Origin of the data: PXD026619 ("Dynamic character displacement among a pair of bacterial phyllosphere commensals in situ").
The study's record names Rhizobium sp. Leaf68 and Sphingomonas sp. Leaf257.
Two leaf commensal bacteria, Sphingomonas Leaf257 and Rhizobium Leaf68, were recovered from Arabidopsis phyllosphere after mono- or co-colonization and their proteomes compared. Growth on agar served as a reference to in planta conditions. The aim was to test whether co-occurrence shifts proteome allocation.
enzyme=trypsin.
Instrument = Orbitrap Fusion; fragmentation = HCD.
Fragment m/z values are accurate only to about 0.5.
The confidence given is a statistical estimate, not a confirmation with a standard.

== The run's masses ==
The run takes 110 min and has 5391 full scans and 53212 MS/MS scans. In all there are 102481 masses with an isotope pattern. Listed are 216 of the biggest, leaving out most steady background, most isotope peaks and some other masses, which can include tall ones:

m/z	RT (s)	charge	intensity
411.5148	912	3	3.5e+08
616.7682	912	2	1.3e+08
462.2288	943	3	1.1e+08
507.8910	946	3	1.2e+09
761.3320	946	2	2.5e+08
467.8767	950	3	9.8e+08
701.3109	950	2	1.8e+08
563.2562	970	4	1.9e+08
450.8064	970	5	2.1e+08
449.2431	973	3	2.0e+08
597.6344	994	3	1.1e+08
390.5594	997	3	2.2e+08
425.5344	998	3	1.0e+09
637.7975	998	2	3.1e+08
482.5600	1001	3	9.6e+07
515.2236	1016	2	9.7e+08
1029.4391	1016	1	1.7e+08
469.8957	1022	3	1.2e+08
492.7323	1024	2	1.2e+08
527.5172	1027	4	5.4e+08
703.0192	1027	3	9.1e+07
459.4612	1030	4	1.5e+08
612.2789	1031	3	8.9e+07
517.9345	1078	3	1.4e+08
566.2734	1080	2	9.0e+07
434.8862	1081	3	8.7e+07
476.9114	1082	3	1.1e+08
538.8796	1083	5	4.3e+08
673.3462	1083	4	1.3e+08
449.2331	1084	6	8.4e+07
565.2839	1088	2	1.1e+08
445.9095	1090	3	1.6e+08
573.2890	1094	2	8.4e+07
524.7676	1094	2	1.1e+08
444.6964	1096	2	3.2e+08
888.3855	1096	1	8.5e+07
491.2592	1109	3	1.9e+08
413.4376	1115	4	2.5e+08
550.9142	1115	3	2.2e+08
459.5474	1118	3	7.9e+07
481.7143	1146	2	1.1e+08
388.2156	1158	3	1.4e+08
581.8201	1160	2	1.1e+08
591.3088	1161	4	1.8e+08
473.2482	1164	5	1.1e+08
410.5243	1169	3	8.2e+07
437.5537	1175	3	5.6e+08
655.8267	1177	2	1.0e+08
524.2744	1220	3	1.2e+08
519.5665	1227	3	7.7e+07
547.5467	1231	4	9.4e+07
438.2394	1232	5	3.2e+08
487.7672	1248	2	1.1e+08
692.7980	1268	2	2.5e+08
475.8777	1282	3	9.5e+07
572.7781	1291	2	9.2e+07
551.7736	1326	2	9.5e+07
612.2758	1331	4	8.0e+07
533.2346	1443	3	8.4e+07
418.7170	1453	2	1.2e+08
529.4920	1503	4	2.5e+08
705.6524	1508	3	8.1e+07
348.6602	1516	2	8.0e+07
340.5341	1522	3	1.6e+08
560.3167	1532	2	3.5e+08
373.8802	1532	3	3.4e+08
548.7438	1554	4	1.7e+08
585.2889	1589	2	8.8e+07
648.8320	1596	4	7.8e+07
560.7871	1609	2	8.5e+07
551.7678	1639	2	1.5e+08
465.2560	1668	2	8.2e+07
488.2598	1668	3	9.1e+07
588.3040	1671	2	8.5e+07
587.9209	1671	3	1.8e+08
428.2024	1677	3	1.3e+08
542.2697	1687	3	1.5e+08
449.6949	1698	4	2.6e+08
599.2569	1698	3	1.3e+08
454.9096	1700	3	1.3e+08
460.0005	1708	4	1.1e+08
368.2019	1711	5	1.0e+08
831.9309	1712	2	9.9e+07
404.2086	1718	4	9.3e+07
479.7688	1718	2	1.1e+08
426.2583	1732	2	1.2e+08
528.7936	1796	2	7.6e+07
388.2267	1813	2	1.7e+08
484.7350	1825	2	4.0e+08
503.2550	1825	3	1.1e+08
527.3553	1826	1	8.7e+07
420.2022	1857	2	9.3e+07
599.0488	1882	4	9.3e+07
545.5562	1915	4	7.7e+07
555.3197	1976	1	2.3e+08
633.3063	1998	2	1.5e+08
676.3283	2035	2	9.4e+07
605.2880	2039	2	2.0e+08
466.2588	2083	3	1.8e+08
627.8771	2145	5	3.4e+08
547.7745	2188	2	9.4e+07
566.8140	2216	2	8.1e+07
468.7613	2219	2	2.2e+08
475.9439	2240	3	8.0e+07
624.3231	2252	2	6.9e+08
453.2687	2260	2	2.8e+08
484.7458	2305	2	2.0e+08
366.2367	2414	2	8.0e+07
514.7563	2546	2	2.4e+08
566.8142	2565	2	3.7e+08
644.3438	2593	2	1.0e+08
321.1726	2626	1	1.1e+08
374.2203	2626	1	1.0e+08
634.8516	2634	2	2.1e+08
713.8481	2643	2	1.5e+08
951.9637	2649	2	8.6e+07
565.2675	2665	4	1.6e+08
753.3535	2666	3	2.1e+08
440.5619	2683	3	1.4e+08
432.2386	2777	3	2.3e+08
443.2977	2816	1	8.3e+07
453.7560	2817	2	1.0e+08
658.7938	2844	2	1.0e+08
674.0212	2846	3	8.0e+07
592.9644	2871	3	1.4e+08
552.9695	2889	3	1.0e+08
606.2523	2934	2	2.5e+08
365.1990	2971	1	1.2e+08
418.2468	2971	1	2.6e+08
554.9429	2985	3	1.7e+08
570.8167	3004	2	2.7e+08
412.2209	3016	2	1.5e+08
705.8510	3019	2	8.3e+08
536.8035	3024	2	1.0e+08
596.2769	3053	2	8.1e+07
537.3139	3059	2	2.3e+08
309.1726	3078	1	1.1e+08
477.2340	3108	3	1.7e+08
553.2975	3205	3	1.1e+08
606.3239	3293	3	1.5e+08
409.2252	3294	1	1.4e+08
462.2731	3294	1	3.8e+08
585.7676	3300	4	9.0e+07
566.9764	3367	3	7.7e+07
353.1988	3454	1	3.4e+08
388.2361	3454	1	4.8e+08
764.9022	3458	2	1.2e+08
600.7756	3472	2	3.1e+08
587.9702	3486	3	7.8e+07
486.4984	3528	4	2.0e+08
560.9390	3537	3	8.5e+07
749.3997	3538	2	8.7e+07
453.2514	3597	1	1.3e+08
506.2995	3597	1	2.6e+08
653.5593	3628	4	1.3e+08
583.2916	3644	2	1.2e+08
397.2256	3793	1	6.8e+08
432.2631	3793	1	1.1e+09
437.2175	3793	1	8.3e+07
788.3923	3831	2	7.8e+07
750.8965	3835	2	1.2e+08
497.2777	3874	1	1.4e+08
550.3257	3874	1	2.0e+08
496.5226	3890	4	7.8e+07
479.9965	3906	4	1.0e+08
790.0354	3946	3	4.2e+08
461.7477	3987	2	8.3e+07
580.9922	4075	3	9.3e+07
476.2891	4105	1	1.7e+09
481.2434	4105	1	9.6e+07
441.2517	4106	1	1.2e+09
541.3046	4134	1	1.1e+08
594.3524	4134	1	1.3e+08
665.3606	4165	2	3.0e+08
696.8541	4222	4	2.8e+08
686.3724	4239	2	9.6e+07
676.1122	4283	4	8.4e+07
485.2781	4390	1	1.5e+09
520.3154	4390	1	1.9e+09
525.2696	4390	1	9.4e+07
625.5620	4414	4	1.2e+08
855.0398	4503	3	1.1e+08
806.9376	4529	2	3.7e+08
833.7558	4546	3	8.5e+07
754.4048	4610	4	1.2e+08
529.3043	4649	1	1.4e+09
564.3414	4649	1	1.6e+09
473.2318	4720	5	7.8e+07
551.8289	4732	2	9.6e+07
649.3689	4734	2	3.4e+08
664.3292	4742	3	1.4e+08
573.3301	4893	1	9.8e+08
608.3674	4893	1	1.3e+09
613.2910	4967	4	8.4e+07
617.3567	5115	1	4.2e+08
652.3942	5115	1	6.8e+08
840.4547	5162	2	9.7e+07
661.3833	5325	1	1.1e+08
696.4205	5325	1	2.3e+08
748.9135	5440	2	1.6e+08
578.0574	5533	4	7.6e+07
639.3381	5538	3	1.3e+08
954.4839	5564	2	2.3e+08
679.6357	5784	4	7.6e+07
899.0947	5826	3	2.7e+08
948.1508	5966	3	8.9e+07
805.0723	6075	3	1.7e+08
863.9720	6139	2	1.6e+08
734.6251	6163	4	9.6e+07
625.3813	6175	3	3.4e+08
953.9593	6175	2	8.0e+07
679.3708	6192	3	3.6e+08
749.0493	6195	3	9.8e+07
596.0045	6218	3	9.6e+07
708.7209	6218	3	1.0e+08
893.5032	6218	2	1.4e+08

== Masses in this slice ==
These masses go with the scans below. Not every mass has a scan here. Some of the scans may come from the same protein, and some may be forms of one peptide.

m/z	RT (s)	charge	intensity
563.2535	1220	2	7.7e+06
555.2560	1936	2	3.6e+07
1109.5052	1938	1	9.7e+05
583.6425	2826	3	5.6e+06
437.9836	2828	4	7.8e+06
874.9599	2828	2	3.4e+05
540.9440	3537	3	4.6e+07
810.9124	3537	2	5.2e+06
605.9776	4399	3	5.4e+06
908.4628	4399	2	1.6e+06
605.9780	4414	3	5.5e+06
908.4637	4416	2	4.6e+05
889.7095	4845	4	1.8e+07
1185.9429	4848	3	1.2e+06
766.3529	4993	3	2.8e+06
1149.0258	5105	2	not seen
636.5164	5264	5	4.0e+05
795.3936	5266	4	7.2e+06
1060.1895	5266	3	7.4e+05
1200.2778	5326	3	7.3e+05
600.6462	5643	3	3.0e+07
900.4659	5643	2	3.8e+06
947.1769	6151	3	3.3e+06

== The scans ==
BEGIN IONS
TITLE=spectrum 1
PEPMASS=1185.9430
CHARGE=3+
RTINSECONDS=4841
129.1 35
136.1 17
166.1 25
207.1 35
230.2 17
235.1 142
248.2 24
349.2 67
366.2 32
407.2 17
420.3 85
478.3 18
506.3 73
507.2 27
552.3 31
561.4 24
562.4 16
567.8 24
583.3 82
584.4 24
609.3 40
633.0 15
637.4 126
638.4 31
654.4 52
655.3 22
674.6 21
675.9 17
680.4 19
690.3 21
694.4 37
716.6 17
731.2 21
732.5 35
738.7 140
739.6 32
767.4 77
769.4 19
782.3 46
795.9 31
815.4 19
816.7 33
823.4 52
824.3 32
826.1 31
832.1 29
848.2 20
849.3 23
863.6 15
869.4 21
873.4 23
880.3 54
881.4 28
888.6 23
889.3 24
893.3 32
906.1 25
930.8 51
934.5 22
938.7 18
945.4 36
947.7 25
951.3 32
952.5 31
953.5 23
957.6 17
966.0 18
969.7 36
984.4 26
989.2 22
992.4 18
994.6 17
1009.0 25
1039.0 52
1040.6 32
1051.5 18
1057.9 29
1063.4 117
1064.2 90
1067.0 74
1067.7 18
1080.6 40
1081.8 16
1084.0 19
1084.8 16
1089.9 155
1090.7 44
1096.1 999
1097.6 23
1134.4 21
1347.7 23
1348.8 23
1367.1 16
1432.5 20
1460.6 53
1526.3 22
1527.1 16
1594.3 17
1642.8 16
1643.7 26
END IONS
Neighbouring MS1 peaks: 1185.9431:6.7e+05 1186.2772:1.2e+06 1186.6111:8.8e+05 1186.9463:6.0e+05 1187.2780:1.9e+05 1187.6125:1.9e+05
Ion assignments: {"y2 +TK": 248.2, "y3 +T": 349.2, "y4 +A": 420.3, "y5 +Y": 583.3, "y6 +A": 654.4, "y7 +L": 767.4, "y12": 1347.7, "y13^2+ +K": 738.7, "y14^2+ +D": 795.9, "y16^2+ +NA": 888.6, "y19^2+ +TSI": 1039.0, "y20^2+ +T": 1089.9, "b6": 637.4, "b7 +G": 694.4, "b8 +E": 823.4, "b10 +GA": 951.3, "y1-H2O": 129.1, "y20-H2O^2+": 1080.6, "b22-H2O^2+": 1096.1, "a6": 609.3, "Y immonium": 136.1, "y5 iso1": 584.4, "b6 iso1": 638.4, "y6 iso1": 655.3, "b8 iso1": 824.3, "y12 iso1": 1348.8}
Leading candidate: AALPHM(ox)GEGASIINTTSINADKPNQQLLAYATTK
Match probability: 95%
Source protein: SDR family oxidoreductase (N4G62_11015, A0ABU5LRJ6, Sphingomonas sanguinis)

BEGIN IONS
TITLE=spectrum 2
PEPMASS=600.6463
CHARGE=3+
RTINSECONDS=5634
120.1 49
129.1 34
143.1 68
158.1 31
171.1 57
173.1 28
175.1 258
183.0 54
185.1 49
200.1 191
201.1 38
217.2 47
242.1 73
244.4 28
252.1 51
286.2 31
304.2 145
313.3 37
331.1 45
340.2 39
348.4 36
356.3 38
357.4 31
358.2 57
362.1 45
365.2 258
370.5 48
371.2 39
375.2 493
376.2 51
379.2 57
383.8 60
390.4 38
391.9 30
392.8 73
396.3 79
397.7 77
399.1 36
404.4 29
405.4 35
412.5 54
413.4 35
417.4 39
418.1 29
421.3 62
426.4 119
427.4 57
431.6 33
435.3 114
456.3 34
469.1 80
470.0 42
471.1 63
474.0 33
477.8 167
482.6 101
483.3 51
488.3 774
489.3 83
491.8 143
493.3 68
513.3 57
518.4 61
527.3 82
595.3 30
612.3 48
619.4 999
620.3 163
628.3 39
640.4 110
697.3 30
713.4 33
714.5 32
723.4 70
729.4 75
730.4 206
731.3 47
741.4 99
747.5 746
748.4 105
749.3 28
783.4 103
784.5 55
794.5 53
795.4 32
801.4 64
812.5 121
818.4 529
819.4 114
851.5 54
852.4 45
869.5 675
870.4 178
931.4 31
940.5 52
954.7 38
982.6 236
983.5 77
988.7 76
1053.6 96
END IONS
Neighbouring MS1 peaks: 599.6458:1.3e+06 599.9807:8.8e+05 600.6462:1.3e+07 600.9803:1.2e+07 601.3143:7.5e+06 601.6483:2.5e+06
Ion assignments: {"y1 +R": 175.1, "y2 +E": 304.2, "y3 +A": 375.2, "y4 +L": 488.3, "y5 +M": 619.4, "y6 +Q": 747.5, "y7 +A": 818.4, "b2 +GA": 129.1, "b3 +I": 242.1, "b4 +H": 379.2, "b5 +N": 493.3, "b6 +F": 640.4, "b7 +T": 741.4, "b8 +A": 812.5, "b9 +G": 869.5, "b9^2+": 435.3, "b10 +L": 982.6, "b10^2+": 491.8, "b11 +A": 1053.6, "b11^2+": 527.3, "y1-NH3": 158.1, "y2-H2O": 286.2, "y3-NH3": 358.2, "y6-H2O": 729.4, "y6-NH3": 730.4, "y7-NH3": 801.4, "b7-H2O": 723.4, "b9-H2O": 851.5, "b9-H2O^2+": 426.4, "F immonium": 120.1, "y3 iso1": 376.2, "y4 iso1": 489.3, "y5 iso1": 620.3, "y6-NH3 iso1": 731.3, "y6 iso1": 748.4, "y7 iso1": 819.4, "b9 iso1": 870.4, "b10 iso1": 983.5}
Leading candidate: GAIHNFTAGLAQMLAER
Match probability: 99%
Source protein: SDR family oxidoreductase (N4G62_11015, A0ABU5LRJ6, Sphingomonas sanguinis)

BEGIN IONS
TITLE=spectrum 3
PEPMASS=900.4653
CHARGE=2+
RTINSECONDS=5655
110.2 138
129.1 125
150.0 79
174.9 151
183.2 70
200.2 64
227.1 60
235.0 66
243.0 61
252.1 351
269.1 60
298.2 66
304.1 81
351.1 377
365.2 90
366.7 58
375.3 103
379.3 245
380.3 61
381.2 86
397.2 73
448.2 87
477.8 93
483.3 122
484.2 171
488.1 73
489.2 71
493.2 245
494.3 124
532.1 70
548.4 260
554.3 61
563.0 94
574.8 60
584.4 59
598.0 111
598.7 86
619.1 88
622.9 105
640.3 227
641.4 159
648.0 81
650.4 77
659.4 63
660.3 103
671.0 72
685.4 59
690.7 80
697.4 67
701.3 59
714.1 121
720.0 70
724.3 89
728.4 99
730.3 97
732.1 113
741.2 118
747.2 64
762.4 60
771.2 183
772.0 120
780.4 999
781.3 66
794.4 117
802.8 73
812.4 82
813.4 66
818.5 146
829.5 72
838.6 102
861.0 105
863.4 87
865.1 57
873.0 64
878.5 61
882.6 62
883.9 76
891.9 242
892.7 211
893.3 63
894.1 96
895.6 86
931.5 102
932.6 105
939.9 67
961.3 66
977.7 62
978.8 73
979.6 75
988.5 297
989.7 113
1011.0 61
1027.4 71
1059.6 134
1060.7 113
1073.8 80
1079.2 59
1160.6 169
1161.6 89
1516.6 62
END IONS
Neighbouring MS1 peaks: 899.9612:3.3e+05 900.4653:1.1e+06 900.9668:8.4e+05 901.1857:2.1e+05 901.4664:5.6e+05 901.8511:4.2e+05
The same neutral mass as scan 2, at another charge and at about the same time. The peaks in common include scan 2's b4, b5, b6, b7, b8, y2, y3 and y7.
Ion assignments: {"y2 +ER": 304.1, "y3 +A": 375.3, "y7": 818.5, "y8 +L": 931.5, "y9 +G": 988.5, "y10 +A": 1059.6, "y11 +T": 1160.6, "y14^2+ +HNF": 780.4, "b2 +GA": 129.1, "b4 +IH": 379.3, "b5 +N": 493.2, "b6 +F": 640.3, "b7 +T": 741.2, "b8 +A": 812.4, "y6-NH3": 730.3, "b7-NH3": 724.3, "b8-H2O": 794.4, "a4": 351.1, "b4 iso1": 380.3, "y9 iso1": 989.7, "y10 iso1": 1060.7, "y11 iso1": 1161.6}
Leading candidate: GAIHNFTAGLAQMLAER
Match probability: 99%
Source protein: SDR family oxidoreductase (N4G62_11015, A0ABU5LRJ6, Sphingomonas sanguinis)

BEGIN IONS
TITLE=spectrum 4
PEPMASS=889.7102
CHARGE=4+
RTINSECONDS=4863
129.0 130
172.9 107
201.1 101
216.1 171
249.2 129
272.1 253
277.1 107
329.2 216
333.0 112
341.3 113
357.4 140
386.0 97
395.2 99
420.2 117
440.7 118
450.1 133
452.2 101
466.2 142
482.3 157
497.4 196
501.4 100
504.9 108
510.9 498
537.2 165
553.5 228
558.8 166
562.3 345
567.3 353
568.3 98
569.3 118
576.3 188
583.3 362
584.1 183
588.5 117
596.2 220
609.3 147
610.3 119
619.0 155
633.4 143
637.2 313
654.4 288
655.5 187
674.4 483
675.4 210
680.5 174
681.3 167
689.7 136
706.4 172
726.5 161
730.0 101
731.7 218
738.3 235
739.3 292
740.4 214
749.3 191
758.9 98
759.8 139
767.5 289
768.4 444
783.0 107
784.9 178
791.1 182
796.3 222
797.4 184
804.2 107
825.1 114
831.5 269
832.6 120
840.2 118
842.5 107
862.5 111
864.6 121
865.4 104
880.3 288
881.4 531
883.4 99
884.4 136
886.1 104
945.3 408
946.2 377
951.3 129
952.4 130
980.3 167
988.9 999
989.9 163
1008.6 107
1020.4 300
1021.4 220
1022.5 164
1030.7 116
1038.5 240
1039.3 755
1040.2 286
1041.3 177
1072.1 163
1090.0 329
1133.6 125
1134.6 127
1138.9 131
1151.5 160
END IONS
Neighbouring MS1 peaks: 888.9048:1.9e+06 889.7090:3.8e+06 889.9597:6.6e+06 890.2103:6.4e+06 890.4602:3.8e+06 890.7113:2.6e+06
The same neutral mass as scan 1, in a different charge state and at about the same time. Shared peaks include scan 1's b6, b10, y4, y5, y6, y7, y19^2+ and y20^2+.
Ion assignments: {"y4": 420.2, "y5 +Y": 583.3, "y6 +A": 654.4, "y7 +L": 767.5, "y9 +QL": 1008.6, "y12^2+ +PNQ": 674.4, "y17^2+": 945.3, "y18^2+ +S": 988.9, "y19^2+ +T": 1039.3, "y20^2+ +T": 1090.0, "b6": 637.2, "b10": 951.3, "b11 +S": 1038.5, "b12 +I": 1151.5, "b12^2+": 576.3, "b16^2+": 791.1, "b11-H2O": 1020.4, "b12-H2O": 1133.6, "a6": 609.3, "b11-H2O iso1": 1021.4}
Leading candidate: AALPHM(ox)GEGASIINTTSINADKPNQQLLAYATTK
Match probability: 99%
Source protein: SDR family oxidoreductase (N4G62_11015, A0ABU5LRJ6, Sphingomonas sanguinis)

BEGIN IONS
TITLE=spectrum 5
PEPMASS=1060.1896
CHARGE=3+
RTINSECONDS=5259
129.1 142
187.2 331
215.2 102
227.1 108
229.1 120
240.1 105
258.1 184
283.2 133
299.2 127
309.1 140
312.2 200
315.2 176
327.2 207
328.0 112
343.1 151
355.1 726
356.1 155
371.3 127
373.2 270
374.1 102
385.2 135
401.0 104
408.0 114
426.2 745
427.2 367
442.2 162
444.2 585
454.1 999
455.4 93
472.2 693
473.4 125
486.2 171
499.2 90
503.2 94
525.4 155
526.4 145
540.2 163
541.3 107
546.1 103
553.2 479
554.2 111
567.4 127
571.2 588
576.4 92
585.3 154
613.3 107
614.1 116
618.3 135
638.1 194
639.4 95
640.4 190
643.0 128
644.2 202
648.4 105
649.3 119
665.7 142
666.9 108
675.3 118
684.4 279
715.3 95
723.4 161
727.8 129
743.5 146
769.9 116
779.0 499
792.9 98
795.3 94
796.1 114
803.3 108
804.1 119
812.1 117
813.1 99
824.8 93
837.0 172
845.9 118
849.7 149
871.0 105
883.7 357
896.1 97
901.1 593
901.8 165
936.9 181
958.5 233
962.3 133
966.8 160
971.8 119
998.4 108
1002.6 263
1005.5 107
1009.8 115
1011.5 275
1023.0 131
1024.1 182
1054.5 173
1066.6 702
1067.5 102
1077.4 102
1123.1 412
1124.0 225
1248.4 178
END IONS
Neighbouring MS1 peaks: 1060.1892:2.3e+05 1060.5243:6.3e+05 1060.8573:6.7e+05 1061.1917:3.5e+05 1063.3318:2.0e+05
Ion assignments: {"y14^2+": 779.0, "y16^2+ +ED": 901.1, "y17^2+ +D": 958.5, "y18^2+ +E": 1023.0, "y19^2+ +S": 1066.6, "y20^2+ +L": 1123.1, "y22^2+ +SY": 1248.4, "b2 +EG": 187.2, "b3 +A": 258.1, "b4 +D": 373.2, "b5 +V": 472.2, "b6 +V": 571.2, "b7 +I": 684.4, "b15^2+": 812.1, "y1-H2O": 129.1, "b4-H2O": 355.1, "b5-H2O": 454.1, "b6-H2O": 553.2, "a5": 444.2, "precursor-H2O^3+": 1054.5, "b4-H2O iso1": 356.1, "b5 iso1": 473.4, "b6-H2O iso1": 554.2}
Leading candidate: EGADVVISYLSEDEDAAETQRLVEQAGRK
Match probability: 99%
Source protein: SDR family oxidoreductase (N4G62_11015, A0ABU5LRJ6, Sphingomonas sanguinis)

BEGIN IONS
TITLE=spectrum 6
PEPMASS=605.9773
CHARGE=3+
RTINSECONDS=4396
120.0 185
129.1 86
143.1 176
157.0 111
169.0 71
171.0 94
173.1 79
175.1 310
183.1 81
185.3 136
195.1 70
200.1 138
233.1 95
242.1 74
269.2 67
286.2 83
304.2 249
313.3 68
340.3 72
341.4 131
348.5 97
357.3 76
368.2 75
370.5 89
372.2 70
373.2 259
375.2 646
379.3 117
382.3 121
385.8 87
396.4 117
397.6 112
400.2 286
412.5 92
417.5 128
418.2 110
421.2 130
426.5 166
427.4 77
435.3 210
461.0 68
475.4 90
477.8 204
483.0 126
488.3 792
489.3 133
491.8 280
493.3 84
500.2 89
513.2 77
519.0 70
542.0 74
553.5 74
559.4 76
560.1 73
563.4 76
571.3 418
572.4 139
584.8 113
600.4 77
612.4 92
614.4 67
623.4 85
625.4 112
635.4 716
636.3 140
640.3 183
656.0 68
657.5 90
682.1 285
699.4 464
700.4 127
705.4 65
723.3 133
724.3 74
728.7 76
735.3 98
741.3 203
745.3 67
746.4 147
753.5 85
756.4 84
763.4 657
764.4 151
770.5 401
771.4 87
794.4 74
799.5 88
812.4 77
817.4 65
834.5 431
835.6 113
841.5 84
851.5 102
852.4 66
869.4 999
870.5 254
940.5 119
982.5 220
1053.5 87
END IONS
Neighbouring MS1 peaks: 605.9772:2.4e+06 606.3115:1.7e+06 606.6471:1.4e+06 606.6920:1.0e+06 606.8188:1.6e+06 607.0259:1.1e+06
Relative to scan 2, the neutral mass is about 15.99 Da heavier. Shared peaks include scan 2's b9^2+, b10, b10^2+, b11, y1, y2, y3 and y4. Shifted by that mass: that scan's y5 to 635.4, y6 to 763.4, y7 to 834.5.
Ion assignments: {"y1 +R": 175.1, "y2 +E": 304.2, "y3 +A": 375.2, "y4 +L": 488.3, "y5 +M(ox)": 635.4, "y6 +Q": 763.4, "y6^2+": 382.3, "y7 +A": 834.5, "b2 +GA": 129.1, "b3 +I": 242.1, "b4 +H": 379.3, "b5 +N": 493.3, "b6 +F": 640.3, "b7 +T": 741.3, "b9 +AG": 869.4, "b9^2+": 435.3, "b10 +L": 982.5, "b10^2+": 491.8, "b11 +A": 1053.5, "y2-H2O": 286.2, "y3-H2O": 357.3, "y6-NH3": 746.4, "y7-NH3": 817.4, "b7-H2O": 723.3, "b8-H2O": 794.4, "b13-H2O^2+": 656.0, "a6": 612.4, "F immonium": 120.0, "y4 iso1": 489.3, "y5 iso1": 636.3, "y6 iso1": 764.4, "y7 iso1": 835.6, "b9 iso1": 870.5}
Leading candidate: GAIHNFTAGLAQM(ox)LAER
Match probability: 99%
Source protein: SDR family oxidoreductase (N4G62_11015, A0ABU5LRJ6, Sphingomonas sanguinis)

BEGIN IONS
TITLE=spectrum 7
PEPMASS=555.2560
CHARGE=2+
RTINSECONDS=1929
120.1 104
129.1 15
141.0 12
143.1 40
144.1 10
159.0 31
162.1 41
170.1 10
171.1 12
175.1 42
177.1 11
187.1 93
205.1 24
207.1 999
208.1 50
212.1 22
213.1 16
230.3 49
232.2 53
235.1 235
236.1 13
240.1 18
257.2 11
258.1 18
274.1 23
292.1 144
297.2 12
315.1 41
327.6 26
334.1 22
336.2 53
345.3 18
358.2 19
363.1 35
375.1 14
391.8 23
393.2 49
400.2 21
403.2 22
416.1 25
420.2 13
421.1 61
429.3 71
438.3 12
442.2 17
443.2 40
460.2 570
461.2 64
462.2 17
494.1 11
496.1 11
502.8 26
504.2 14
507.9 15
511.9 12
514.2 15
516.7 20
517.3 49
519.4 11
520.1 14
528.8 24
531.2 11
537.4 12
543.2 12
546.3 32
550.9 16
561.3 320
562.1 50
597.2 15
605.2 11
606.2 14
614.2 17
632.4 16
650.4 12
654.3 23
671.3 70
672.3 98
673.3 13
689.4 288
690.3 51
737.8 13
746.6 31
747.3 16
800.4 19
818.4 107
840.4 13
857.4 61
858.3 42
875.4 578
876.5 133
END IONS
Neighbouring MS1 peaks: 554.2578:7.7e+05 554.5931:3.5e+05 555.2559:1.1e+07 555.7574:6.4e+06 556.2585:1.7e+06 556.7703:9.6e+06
Ion assignments: {"y1 +R": 175.1, "y2 +G": 232.2, "y3 +M": 363.1, "y4 +P": 460.2, "y5 +T": 561.3, "y6 +Q": 689.4, "y7 +E": 818.4, "y8 +G": 875.4, "b2 +SF": 235.1, "b3 +G": 292.1, "b4 +E": 421.1, "y4-NH3": 443.2, "y6-H2O": 671.3, "y6-NH3": 672.3, "y8-H2O": 857.4, "b3-H2O": 274.1, "b4-H2O": 403.2, "a2": 207.1, "a4": 393.2, "precursor-H2O^2+": 546.3, "F immonium": 120.1, "y4 iso1": 461.2, "y5 iso1": 562.1, "y6-NH3 iso1": 673.3, "y6 iso1": 690.3, "y8 iso1": 876.5}
Leading candidate: SFGEQTPMGR
Match probability: 99%
Source protein: SDR family oxidoreductase (N4G62_11015, A0ABU5LRJ6, Sphingomonas sanguinis)

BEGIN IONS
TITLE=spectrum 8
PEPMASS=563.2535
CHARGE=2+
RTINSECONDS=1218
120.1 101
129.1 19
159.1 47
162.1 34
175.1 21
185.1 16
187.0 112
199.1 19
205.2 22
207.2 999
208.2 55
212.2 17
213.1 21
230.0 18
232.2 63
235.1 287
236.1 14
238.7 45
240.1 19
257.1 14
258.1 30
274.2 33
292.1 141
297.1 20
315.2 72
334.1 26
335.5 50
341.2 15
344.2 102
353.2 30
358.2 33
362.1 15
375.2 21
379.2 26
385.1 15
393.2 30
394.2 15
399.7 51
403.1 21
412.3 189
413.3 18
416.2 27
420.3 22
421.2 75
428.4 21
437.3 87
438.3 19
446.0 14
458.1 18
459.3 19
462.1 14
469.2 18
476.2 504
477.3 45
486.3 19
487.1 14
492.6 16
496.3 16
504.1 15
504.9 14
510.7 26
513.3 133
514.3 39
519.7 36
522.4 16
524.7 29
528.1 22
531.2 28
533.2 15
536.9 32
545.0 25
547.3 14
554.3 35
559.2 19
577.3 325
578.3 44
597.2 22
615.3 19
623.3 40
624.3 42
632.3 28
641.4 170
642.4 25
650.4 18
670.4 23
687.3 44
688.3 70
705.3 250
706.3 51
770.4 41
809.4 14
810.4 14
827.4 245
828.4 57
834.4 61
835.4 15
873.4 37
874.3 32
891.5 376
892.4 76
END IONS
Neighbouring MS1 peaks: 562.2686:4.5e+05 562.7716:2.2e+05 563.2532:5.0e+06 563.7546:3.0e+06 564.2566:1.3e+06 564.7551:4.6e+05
Compared with scan 7, the neutral mass is about 16.00 Da heavier. Shared peaks include that scan's b2, b3, b4, y1 and y2. Shifted by that mass: scan 7's y3 to 379.2, y4 to 476.2, y5 to 577.3, y6 to 705.3, y7 to 834.4.
Ion assignments: {"y1 +R": 175.1, "y2 +G": 232.2, "y3 +M(ox)": 379.2, "y4 +P": 476.2, "y5 +T": 577.3, "y6 +Q": 705.3, "y7 +E": 834.4, "y8 +G": 891.5, "b2 +SF": 235.1, "b3 +G": 292.1, "b4 +E": 421.2, "y6-H2O": 687.3, "y6-NH3": 688.3, "y6-H2O^2+": 344.2, "y8-H2O": 873.4, "y8-H2O^2+": 437.3, "b3-H2O": 274.2, "b4-H2O": 403.1, "b5-H2O": 531.2, "b6-H2O": 632.3, "a2": 207.2, "a4": 393.2, "F immonium": 120.1, "y4 iso1": 477.3, "y5 iso1": 578.3, "y6 iso1": 706.3, "y7 iso1": 835.4, "y8 iso1": 892.4}
Leading candidate: SFGEQTPM(ox)GR
Match probability: 99%
Source protein: SDR family oxidoreductase (N4G62_11015, A0ABU5LRJ6, Sphingomonas sanguinis)

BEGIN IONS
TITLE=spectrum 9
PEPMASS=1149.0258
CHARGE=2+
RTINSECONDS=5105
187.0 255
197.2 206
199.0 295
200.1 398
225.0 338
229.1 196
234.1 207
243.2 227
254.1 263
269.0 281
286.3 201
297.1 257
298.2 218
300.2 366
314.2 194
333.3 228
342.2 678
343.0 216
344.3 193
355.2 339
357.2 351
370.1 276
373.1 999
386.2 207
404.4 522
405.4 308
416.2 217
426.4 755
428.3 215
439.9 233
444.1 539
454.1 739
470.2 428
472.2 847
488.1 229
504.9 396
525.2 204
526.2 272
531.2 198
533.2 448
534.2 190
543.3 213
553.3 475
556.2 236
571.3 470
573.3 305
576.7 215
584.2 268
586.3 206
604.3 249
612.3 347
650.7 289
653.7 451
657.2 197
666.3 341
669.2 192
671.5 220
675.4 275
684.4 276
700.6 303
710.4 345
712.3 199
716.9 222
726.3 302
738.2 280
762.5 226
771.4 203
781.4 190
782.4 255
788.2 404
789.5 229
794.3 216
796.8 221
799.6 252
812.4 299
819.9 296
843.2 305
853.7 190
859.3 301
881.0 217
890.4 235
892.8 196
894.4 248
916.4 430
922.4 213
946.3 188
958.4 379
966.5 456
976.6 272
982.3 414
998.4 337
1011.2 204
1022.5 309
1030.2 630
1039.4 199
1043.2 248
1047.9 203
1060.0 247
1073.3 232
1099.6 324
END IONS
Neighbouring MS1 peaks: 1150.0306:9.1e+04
Relative to scan 5, this peptide measures about 881.51 Da lighter. Shared peaks include that scan's b2, b4, b5, b6 and b7.
Ion assignments: {"y4": 533.2, "y5 +A": 604.3, "y6 +A": 675.4, "b2 +EG": 187.0, "b4 +AD": 373.1, "b5 +V": 472.2, "b6 +V": 571.3, "b7 +I": 684.4, "b8 +S": 771.4, "y3-H2O": 386.2, "y5-H2O": 586.3, "b5-H2O": 454.1, "b6-H2O": 553.3, "b7-H2O": 666.3, "b9-H2O": 916.4, "a6": 543.3, "y4 iso1": 534.2}
Leading candidate: EGADVVISYLSEDEDAAETQR
Match probability: 99%
Source protein: SDR family oxidoreductase (N4G62_11015, A0ABU5LRJ6, Sphingomonas sanguinis)

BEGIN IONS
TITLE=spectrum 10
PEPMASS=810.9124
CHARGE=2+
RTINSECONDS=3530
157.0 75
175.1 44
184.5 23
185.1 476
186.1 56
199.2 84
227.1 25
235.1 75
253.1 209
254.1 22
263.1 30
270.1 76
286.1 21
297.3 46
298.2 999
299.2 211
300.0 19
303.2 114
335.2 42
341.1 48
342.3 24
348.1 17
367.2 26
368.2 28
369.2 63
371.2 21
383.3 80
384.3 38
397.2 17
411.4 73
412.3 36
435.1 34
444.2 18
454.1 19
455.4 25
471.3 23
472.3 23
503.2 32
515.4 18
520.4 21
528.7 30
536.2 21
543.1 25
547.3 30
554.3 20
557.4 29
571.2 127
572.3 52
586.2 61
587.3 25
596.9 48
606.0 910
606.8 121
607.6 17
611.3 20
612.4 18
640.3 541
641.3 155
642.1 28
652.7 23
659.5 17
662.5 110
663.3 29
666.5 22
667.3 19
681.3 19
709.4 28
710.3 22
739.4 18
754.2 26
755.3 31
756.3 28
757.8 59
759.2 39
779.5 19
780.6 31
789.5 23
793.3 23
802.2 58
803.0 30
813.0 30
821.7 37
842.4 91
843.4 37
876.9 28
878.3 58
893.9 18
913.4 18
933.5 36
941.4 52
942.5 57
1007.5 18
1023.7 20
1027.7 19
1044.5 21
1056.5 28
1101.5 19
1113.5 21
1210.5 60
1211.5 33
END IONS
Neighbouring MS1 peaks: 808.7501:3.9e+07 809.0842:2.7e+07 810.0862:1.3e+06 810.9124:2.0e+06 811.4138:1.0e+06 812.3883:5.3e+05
Ion assignments: {"y1 +R": 175.1, "y2 +C(cam)": 335.2, "y3 +H": 472.3, "y5 +PA": 640.3, "y6 +D": 755.3, "y7 +S": 842.4, "y8 +V": 941.4, "y8^2+": 471.3, "y9 +D": 1056.5, "y9^2+": 528.7, "y10 +G": 1113.5, "y11 +P": 1210.5, "y11^2+": 606.0, "b2 +AL": 185.1, "b3 +L": 298.2, "b4 +I": 411.4, "b8": 779.5, "b6-H2O": 547.3, "a4": 383.3, "y12^2+ or b7-H2O": 662.5, "y5 iso1": 641.3, "y7 iso1": 843.4, "y11 iso1": 1211.5}
Leading candidate: ALLIPGDVSDPAHC(cam)R
Match probability: 99%
Source protein: SDR family oxidoreductase (N4G62_11015, A0ABU5LRJ6, Sphingomonas sanguinis)

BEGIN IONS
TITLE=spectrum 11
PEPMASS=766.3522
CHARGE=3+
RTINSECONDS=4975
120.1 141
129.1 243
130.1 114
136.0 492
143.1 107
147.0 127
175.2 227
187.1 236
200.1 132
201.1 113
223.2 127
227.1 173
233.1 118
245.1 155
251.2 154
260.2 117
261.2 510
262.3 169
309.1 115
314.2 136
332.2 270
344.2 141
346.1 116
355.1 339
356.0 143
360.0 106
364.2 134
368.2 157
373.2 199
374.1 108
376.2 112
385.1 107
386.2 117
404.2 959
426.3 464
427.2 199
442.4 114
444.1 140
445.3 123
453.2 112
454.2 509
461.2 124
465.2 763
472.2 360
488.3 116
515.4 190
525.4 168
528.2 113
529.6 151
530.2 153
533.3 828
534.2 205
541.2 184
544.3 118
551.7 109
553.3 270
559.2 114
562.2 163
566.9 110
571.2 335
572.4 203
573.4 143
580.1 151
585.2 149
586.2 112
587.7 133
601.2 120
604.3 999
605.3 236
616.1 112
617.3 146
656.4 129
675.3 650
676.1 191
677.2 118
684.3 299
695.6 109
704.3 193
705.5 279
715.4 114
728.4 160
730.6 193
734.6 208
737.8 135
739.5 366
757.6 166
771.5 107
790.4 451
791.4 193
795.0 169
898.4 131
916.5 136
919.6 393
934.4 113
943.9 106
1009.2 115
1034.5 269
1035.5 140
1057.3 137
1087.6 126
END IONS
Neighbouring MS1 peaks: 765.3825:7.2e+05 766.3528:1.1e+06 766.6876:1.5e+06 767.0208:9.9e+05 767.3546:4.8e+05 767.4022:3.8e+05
The same neutral mass as scan 9, in a different charge state, but 2 min earlier. Recurring here: scan 9's b2, b4, b5, b6, b7, y4, y5 and y6.
Ion assignments: {"y1 +R": 175.2, "y3 +TQ": 404.2, "y4 +E": 533.3, "y5 +A": 604.3, "y6 +A": 675.3, "y7 +D": 790.4, "y8 +E": 919.6, "y9 +D": 1034.5, "b2 +EG": 187.1, "b4 +AD": 373.2, "b5 +V": 472.2, "b6 +V": 571.2, "b7 +I": 684.3, "b9 +SY": 934.4, "b4-H2O": 355.1, "b5-H2O": 454.2, "b6-H2O": 553.3, "a7": 656.4, "y3-H2O or b8^2+": 386.2, "Y immonium": 136.0, "y4 iso1": 534.2, "y5 iso1": 605.3, "y6 iso1": 676.1, "y7 iso1": 791.4, "y9 iso1": 1035.5}
Leading candidate: EGADVVISYLSEDEDAAETQR
Match probability: 99%
Source protein: SDR family oxidoreductase (N4G62_11015, A0ABU5LRJ6, Sphingomonas sanguinis)

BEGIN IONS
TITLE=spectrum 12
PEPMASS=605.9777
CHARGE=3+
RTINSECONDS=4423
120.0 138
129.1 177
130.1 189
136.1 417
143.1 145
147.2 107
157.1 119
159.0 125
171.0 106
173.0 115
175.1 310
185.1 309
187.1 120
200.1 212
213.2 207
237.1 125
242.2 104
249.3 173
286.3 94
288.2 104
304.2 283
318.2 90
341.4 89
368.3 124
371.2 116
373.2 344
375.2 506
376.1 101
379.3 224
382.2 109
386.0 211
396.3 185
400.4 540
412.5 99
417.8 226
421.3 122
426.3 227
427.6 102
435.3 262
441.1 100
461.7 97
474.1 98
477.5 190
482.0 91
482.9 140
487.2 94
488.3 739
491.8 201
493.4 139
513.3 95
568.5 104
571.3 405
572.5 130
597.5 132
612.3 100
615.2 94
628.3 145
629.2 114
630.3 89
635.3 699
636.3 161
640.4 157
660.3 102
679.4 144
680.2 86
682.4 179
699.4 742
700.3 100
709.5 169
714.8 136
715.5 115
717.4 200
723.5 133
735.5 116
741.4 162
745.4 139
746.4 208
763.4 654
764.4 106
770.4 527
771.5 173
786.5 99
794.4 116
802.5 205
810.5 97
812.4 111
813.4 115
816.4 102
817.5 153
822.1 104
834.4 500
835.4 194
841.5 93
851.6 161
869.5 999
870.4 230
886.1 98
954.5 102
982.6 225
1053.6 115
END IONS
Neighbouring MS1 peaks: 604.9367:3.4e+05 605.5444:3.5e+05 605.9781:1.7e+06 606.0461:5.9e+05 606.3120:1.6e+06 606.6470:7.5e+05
The same precursor as scan 6 and at about the same time. The peaks in common include scan 6's b11, y1, y2, y3, y4, y5, y6 and y7.
Ion assignments: {"y1 +R": 175.1, "y2 +E": 304.2, "y3 +A": 375.2, "y4 +L": 488.3, "y5 +M(ox)": 635.3, "y6 +Q": 763.4, "y7 +A": 834.4, "b2 +GA": 129.1, "b3 +I": 242.2, "b4 +H": 379.3, "b5 +N": 493.4, "b6 +F": 640.4, "b7 +T": 741.4, "b7^2+": 371.2, "b8 +A": 812.4, "b9 +G": 869.5, "b9^2+": 435.3, "b10 +L": 982.6, "b10^2+": 491.8, "b11 +A": 1053.6, "y1-H2O": 157.1, "y6-H2O": 745.4, "y6-NH3": 746.4, "y7-H2O": 816.4, "F immonium": 120.0, "y3 iso1": 376.1, "y5 iso1": 636.3, "y6 iso1": 764.4, "y7 iso1": 835.4, "b9 iso1": 870.4}
Leading candidate: GAIHNFTAGLAQM(ox)LAER
Match probability: 99%
Source protein: SDR family oxidoreductase (N4G62_11015, A0ABU5LRJ6, Sphingomonas sanguinis)

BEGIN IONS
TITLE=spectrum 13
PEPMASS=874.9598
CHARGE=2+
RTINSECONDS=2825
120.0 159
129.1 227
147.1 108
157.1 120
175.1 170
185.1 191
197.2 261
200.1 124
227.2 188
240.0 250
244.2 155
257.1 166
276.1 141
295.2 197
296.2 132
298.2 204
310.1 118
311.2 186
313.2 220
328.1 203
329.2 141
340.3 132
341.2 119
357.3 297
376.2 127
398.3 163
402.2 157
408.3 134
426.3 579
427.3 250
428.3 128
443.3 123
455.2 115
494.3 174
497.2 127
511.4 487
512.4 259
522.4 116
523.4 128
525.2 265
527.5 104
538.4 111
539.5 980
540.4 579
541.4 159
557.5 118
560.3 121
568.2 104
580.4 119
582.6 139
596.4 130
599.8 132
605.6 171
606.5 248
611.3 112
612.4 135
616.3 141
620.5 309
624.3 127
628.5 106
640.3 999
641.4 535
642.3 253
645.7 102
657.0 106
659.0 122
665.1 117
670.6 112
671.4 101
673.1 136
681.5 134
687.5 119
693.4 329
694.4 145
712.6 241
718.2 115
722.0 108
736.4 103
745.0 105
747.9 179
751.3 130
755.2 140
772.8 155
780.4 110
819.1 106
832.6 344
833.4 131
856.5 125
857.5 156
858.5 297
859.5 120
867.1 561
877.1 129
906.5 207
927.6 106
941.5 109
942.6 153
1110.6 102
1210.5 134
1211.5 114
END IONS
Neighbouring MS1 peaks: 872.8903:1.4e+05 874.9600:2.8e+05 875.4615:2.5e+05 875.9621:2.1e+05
Relative to scan 10, this peptide measures about 128.09 Da heavier. Recurring here: that scan's y1, y5, y6, y8 and y11. Moved by the same mass: scan 10's b2 to 313.2 (b3 here), b3 to 426.3 (b4 here), b4 to 539.5 (b5 here).
Ion assignments: {"y1 +R": 175.1, "y5": 640.3, "y6 +D": 755.2, "y8 +VS": 941.5, "y10^2+ +GD": 557.5, "y11 +P": 1210.5, "b2 +KA": 200.1, "b3 +L": 313.2, "b4 +L": 426.3, "b5 +I": 539.5, "b7 +PG": 693.4, "y4-H2O": 525.2, "b3-H2O": 295.2, "b4-H2O": 408.3, "b5-NH3": 522.4, "a4": 398.3, "a5": 511.4, "y5 iso1": 641.4, "b7 iso1": 694.4, "y11 iso1": 1211.5}
Leading candidate: KALLIPGDVSDPAHC(cam)R
Match probability: 99%
Source protein: SDR family oxidoreductase (N4G62_11015, A0ABU5LRJ6, Sphingomonas sanguinis)

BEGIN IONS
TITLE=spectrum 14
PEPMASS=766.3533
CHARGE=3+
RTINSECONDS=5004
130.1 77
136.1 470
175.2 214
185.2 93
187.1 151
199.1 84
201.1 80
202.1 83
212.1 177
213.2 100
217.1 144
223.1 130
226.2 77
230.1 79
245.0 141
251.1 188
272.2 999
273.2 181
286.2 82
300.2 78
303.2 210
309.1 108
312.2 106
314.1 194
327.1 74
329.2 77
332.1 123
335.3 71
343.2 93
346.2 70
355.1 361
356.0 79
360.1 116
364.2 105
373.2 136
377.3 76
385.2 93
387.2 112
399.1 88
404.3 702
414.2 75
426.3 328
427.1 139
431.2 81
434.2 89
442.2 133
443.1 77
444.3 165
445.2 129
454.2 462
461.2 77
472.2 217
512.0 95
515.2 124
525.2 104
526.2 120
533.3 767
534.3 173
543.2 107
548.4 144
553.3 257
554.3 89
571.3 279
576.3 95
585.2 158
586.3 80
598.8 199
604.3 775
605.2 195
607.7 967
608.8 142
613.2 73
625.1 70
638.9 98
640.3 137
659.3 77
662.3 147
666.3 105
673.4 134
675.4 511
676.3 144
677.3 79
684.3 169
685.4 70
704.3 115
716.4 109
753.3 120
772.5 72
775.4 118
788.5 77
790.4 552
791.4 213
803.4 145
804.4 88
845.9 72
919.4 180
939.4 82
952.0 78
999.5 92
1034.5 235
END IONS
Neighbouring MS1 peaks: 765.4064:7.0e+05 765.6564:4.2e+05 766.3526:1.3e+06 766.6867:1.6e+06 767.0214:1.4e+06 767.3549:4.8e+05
Same neutral mass as scan 9, at another charge, but 2 min earlier. Shared peaks include that scan's b2, b4, b5, b6, b7, y4, y5 and y6.
Ion assignments: {"y1 +R": 175.2, "y2 +Q": 303.2, "y3 +T": 404.3, "y4 +E": 533.3, "y5 +A": 604.3, "y6 +A": 675.4, "y7 +D": 790.4, "y8 +E": 919.4, "y9 +D": 1034.5, "b2 +EG": 187.1, "b4 +AD": 373.2, "b5 +V": 472.2, "b6 +V": 571.3, "b7 +I": 684.3, "y3-NH3": 387.2, "y7-H2O": 772.5, "b4-H2O": 355.1, "b5-H2O": 454.2, "b6-H2O": 553.3, "b7-H2O": 666.3, "a3": 230.1, "y2-NH3 or b6^2+": 286.2, "Y immonium": 136.1, "b4-H2O iso1": 356.0, "y4 iso1": 534.3, "b6-H2O iso1": 554.3, "y5 iso1": 605.2, "y6 iso1": 676.3, "b7 iso1": 685.4, "y7 iso1": 791.4}
Leading candidate: EGADVVISYLSEDEDAAETQR
Match probability: 99%
Source protein: SDR family oxidoreductase (N4G62_11015, A0ABU5LRJ6, Sphingomonas sanguinis)

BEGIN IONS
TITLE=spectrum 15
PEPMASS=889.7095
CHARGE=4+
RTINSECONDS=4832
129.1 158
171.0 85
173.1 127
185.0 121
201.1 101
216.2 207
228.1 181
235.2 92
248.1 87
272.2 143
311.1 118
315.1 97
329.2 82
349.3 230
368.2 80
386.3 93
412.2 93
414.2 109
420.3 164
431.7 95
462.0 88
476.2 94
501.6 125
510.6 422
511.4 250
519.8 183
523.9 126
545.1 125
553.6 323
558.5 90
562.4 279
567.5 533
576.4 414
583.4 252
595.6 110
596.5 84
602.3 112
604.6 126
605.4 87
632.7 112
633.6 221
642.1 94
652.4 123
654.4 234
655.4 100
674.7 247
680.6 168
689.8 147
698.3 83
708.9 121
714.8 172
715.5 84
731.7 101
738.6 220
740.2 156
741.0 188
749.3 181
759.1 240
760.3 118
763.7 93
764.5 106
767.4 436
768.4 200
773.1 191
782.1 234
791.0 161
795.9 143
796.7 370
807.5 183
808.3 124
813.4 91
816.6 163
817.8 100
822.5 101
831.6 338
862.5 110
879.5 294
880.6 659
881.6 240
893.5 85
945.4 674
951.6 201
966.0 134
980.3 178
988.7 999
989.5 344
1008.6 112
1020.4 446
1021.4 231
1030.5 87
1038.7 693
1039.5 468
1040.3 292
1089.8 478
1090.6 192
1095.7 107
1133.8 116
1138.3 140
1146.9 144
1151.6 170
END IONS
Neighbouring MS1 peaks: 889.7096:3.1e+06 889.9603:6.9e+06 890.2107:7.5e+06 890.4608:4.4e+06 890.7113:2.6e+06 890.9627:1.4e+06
The same neutral mass as scan 1, at another charge and at about the same time. Shared peaks include that scan's b10, y3, y4, y5, y6, y7 and y20^2+.
Ion assignments: {"y3 +TTK": 349.3, "y4 +A": 420.3, "y5 +Y": 583.4, "y6 +A": 654.4, "y7 +L": 767.4, "y8 +L": 880.6, "y9 +Q": 1008.6, "y15^2+": 831.6, "y17^2+ +IN": 945.4, "y18^2+ +S": 988.7, "y20^2+ +TT": 1089.8, "y21^2+ +N": 1146.9, "b10": 951.6, "b11^2+ +S": 519.8, "b12 +I": 1151.6, "b12^2+": 576.4, "b16^2+": 791.0, "b9-H2O or y8-H2O": 862.5, "y6 iso1": 655.4, "y7 iso1": 768.4, "y8 iso1": 881.6}
Leading candidate: AALPHM(ox)GEGASIINTTSINADKPNQQLLAYATTK
Match probability: 99%
Source protein: SDR family oxidoreductase (N4G62_11015, A0ABU5LRJ6, Sphingomonas sanguinis)

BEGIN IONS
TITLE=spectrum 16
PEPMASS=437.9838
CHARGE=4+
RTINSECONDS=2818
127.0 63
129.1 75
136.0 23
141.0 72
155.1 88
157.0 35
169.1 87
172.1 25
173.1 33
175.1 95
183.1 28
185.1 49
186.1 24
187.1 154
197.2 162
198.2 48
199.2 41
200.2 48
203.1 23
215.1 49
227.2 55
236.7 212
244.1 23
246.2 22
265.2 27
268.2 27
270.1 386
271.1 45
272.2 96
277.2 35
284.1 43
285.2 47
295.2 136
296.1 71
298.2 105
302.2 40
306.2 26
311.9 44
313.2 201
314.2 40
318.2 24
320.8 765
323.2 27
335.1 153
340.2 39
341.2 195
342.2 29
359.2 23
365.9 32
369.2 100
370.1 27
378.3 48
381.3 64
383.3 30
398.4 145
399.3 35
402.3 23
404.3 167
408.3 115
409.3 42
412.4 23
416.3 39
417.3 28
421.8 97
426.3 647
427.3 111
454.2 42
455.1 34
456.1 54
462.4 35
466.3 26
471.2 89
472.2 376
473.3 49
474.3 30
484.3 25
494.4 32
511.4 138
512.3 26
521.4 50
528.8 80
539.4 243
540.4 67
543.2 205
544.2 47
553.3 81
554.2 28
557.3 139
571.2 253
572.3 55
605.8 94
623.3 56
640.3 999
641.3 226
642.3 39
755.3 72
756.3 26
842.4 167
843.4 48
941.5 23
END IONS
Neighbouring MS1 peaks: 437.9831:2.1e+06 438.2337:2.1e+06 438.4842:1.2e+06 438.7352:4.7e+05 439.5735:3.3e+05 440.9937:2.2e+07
Same neutral mass as scan 13, at another charge and at about the same time. Recurring here: that scan's b3, b4, b5, y1, y5, y6, y8 and y10^2+.
Ion assignments: {"y1 +R": 175.1, "y2 +C(cam)": 335.1, "y3 +H": 472.2, "y3^2+": 236.7, "y4 +A": 543.2, "y4^2+": 272.2, "y5 +P": 640.3, "y5^2+": 320.8, "y6 +D": 755.3, "y7 +S": 842.4, "y7^2+": 421.8, "y8 +V": 941.5, "y8^2+": 471.2, "y10^2+ +GD": 557.3, "y11^2+ +P": 605.8, "b2 +KA": 200.2, "b3 +L": 313.2, "b4 +L": 426.3, "b5 +I": 539.4, "b5^2+": 270.1, "b2-NH3": 183.1, "b3-H2O": 295.2, "b4-H2O": 408.3, "b5-H2O": 521.4, "a4 or y11-H2O^3+": 398.4, "a5 or y14-H2O^3+": 511.4, "b4 iso1": 427.3, "y3 iso1": 473.3, "b5 iso1": 540.4, "y4 iso1": 544.2, "y5 iso1": 641.3, "y6 iso1": 756.3, "y7 iso1": 843.4}
Leading candidate: KALLIPGDVSDPAHC(cam)R
Match probability: 99%
Source protein: SDR family oxidoreductase (N4G62_11015, A0ABU5LRJ6, Sphingomonas sanguinis)

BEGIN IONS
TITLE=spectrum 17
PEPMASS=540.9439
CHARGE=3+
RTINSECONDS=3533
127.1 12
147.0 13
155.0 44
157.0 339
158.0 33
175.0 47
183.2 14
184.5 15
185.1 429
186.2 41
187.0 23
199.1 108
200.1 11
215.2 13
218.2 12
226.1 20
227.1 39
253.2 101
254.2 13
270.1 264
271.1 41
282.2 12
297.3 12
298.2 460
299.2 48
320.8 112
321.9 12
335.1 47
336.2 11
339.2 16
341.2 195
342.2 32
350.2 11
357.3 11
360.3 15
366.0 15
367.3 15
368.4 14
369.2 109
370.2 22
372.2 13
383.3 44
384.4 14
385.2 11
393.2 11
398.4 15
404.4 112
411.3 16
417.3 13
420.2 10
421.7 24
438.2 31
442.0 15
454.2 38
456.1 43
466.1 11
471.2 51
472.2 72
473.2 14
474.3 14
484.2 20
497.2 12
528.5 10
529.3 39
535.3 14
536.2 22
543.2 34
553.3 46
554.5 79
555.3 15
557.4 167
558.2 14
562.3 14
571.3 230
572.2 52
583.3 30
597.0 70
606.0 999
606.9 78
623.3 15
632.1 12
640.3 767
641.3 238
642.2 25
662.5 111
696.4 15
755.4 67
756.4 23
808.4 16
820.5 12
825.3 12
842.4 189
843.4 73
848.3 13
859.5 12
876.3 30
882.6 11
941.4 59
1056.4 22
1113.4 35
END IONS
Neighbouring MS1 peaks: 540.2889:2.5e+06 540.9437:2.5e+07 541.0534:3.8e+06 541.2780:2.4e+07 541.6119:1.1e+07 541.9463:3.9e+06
Same neutral mass as scan 10, in a different charge state and at about the same time. The peaks in common include that scan's y5, y6, y7, y8, y8^2+, y9, y10 and y11^2+.
Ion assignments: {"y1 +R": 175.0, "y2 +C(cam)": 335.1, "y3 +H": 472.2, "y4 +A": 543.2, "y5 +P": 640.3, "y5^2+": 320.8, "y6 +D": 755.4, "y7 +S": 842.4, "y7^2+": 421.7, "y8 +V": 941.4, "y8^2+": 471.2, "y9 +D": 1056.4, "y10 +G": 1113.4, "y10^2+": 557.4, "y11^2+ +P": 606.0, "y11^3+": 404.4, "y12^2+ +I": 662.5, "b2 +AL": 185.1, "b3 +L": 298.2, "b7^2+": 341.2, "y3-H2O": 454.2, "a3": 270.1, "a4": 383.3, "a2 or y1-H2O": 157.0, "y3 iso1": 473.2, "y5 iso1": 641.3, "y6 iso1": 756.4, "y7 iso1": 843.4}
Leading candidate: ALLIPGDVSDPAHC(cam)R
Match probability: 99%
Source protein: SDR family oxidoreductase (N4G62_11015, A0ABU5LRJ6, Sphingomonas sanguinis)

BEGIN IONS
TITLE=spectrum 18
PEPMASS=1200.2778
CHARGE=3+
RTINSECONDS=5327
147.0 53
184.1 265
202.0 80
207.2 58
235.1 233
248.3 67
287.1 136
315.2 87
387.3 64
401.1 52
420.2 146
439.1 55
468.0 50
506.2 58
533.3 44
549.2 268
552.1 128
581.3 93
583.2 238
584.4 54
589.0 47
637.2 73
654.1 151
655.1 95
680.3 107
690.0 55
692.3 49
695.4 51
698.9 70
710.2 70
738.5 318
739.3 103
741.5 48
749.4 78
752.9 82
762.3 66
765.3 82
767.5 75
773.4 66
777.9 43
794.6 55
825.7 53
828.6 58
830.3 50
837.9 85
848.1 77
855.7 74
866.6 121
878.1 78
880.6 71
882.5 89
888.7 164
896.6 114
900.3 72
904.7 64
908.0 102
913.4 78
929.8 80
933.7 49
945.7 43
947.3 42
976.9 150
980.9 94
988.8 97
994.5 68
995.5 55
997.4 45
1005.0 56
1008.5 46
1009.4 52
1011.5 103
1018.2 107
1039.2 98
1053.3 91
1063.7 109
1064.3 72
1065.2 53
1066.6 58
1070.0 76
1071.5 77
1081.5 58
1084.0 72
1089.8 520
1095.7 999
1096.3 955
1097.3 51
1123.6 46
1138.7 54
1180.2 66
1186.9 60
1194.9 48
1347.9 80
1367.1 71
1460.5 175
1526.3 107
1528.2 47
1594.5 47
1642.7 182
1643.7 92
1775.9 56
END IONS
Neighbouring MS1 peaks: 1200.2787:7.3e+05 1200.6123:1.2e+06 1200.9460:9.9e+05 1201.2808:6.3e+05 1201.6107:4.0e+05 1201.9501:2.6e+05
Relative to scan 4, the neutral mass is about 43.00 Da heavier. Recurring here: scan 4's y4, y5, y7, y9, y18^2+, y19^2+ and y20^2+. Shifted by that mass: scan 4's b6 to 680.3, b10 to 994.5, b11 to 1081.5.
Ion assignments: {"y1 +K": 147.0, "y4 +ATT": 420.2, "y5 +Y": 583.2, "y7 +LA": 767.5, "y9 +QL": 1008.5, "y13^2+": 738.5, "y16 +NAD": 1775.9, "y16^2+": 888.7, "y18^2+ +SI": 988.8, "y19^2+ +T": 1039.2, "y20^2+ +T": 1089.8, "y28^2+": 1460.5, "b5": 533.3, "b6 +M(ox)": 680.3, "b10": 994.5, "b11 +S": 1081.5, "b20^2+": 1005.0, "y6-NH3": 637.2, "y7-H2O": 749.4, "a11 or b21-H2O^2+": 1053.3, "y5 iso1": 584.4, "b10 iso1": 995.5}
Leading candidate: (carb)-AALPHM(ox)GEGASIINTTSINADKPNQQLLAYATTK
Match probability: 65%
Source protein: SDR family oxidoreductase (N4G62_11015, A0ABU5LRJ6, Sphingomonas sanguinis), if the peptide is right

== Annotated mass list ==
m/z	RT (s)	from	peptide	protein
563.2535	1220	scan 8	SFGEQTPM(ox)GR	SDR family oxidoreductase (A0ABU5LRJ6)
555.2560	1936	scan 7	SFGEQTPMGR	SDR family oxidoreductase (A0ABU5LRJ6)
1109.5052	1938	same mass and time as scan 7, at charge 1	SFGEQTPMGR	SDR family oxidoreductase (A0ABU5LRJ6)
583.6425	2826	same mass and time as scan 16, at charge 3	KALLIPGDVSDPAHC(cam)R	SDR family oxidoreductase (A0ABU5LRJ6)
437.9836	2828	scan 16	KALLIPGDVSDPAHC(cam)R	SDR family oxidoreductase (A0ABU5LRJ6)
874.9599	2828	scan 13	KALLIPGDVSDPAHC(cam)R	SDR family oxidoreductase (A0ABU5LRJ6)
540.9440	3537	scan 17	ALLIPGDVSDPAHC(cam)R	SDR family oxidoreductase (A0ABU5LRJ6)
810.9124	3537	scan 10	ALLIPGDVSDPAHC(cam)R	SDR family oxidoreductase (A0ABU5LRJ6)
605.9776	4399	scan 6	GAIHNFTAGLAQM(ox)LAER	SDR family oxidoreductase (A0ABU5LRJ6)
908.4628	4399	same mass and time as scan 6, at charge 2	GAIHNFTAGLAQM(ox)LAER	SDR family oxidoreductase (A0ABU5LRJ6)
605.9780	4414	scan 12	GAIHNFTAGLAQM(ox)LAER	SDR family oxidoreductase (A0ABU5LRJ6)
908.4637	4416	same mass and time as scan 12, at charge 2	GAIHNFTAGLAQM(ox)LAER	SDR family oxidoreductase (A0ABU5LRJ6)
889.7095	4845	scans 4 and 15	AALPHM(ox)GEGASIINTTSINADKPNQQLLAYATTK	SDR family oxidoreductase (A0ABU5LRJ6)
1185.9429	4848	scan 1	AALPHM(ox)GEGASIINTTSINADKPNQQLLAYATTK	SDR family oxidoreductase (A0ABU5LRJ6)
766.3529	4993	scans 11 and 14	EGADVVISYLSEDEDAAETQR	SDR family oxidoreductase (A0ABU5LRJ6)
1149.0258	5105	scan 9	EGADVVISYLSEDEDAAETQR	SDR family oxidoreductase (A0ABU5LRJ6)
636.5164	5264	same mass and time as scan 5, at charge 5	EGADVVISYLSEDEDAAETQRLVEQAGRK	SDR family oxidoreductase (A0ABU5LRJ6)
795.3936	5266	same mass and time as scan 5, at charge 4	EGADVVISYLSEDEDAAETQRLVEQAGRK	SDR family oxidoreductase (A0ABU5LRJ6)
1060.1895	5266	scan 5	EGADVVISYLSEDEDAAETQRLVEQAGRK	SDR family oxidoreductase (A0ABU5LRJ6)
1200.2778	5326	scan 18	(carb)-AALPHM(ox)GEGASIINTTSINADKPNQQLLAYATTK (uncertain)	SDR family oxidoreductase (A0ABU5LRJ6), if the peptide is right
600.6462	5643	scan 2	GAIHNFTAGLAQMLAER	SDR family oxidoreductase (A0ABU5LRJ6)
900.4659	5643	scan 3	GAIHNFTAGLAQMLAER	SDR family oxidoreductase (A0ABU5LRJ6)
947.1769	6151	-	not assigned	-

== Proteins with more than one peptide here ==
- Scans 1, 2, 3, 4, 5, 6, 7, 8, 9, 10, 11, 12, 13, 14, 15, 16 and 17: 7 peptides of SDR family oxidoreductase (N4G62_11015, A0ABU5LRJ6, Sphingomonas sanguinis). These scans cover residues 65-108, 162-212 and 240-249 of its 285 residues. Scan 18 may belong here too.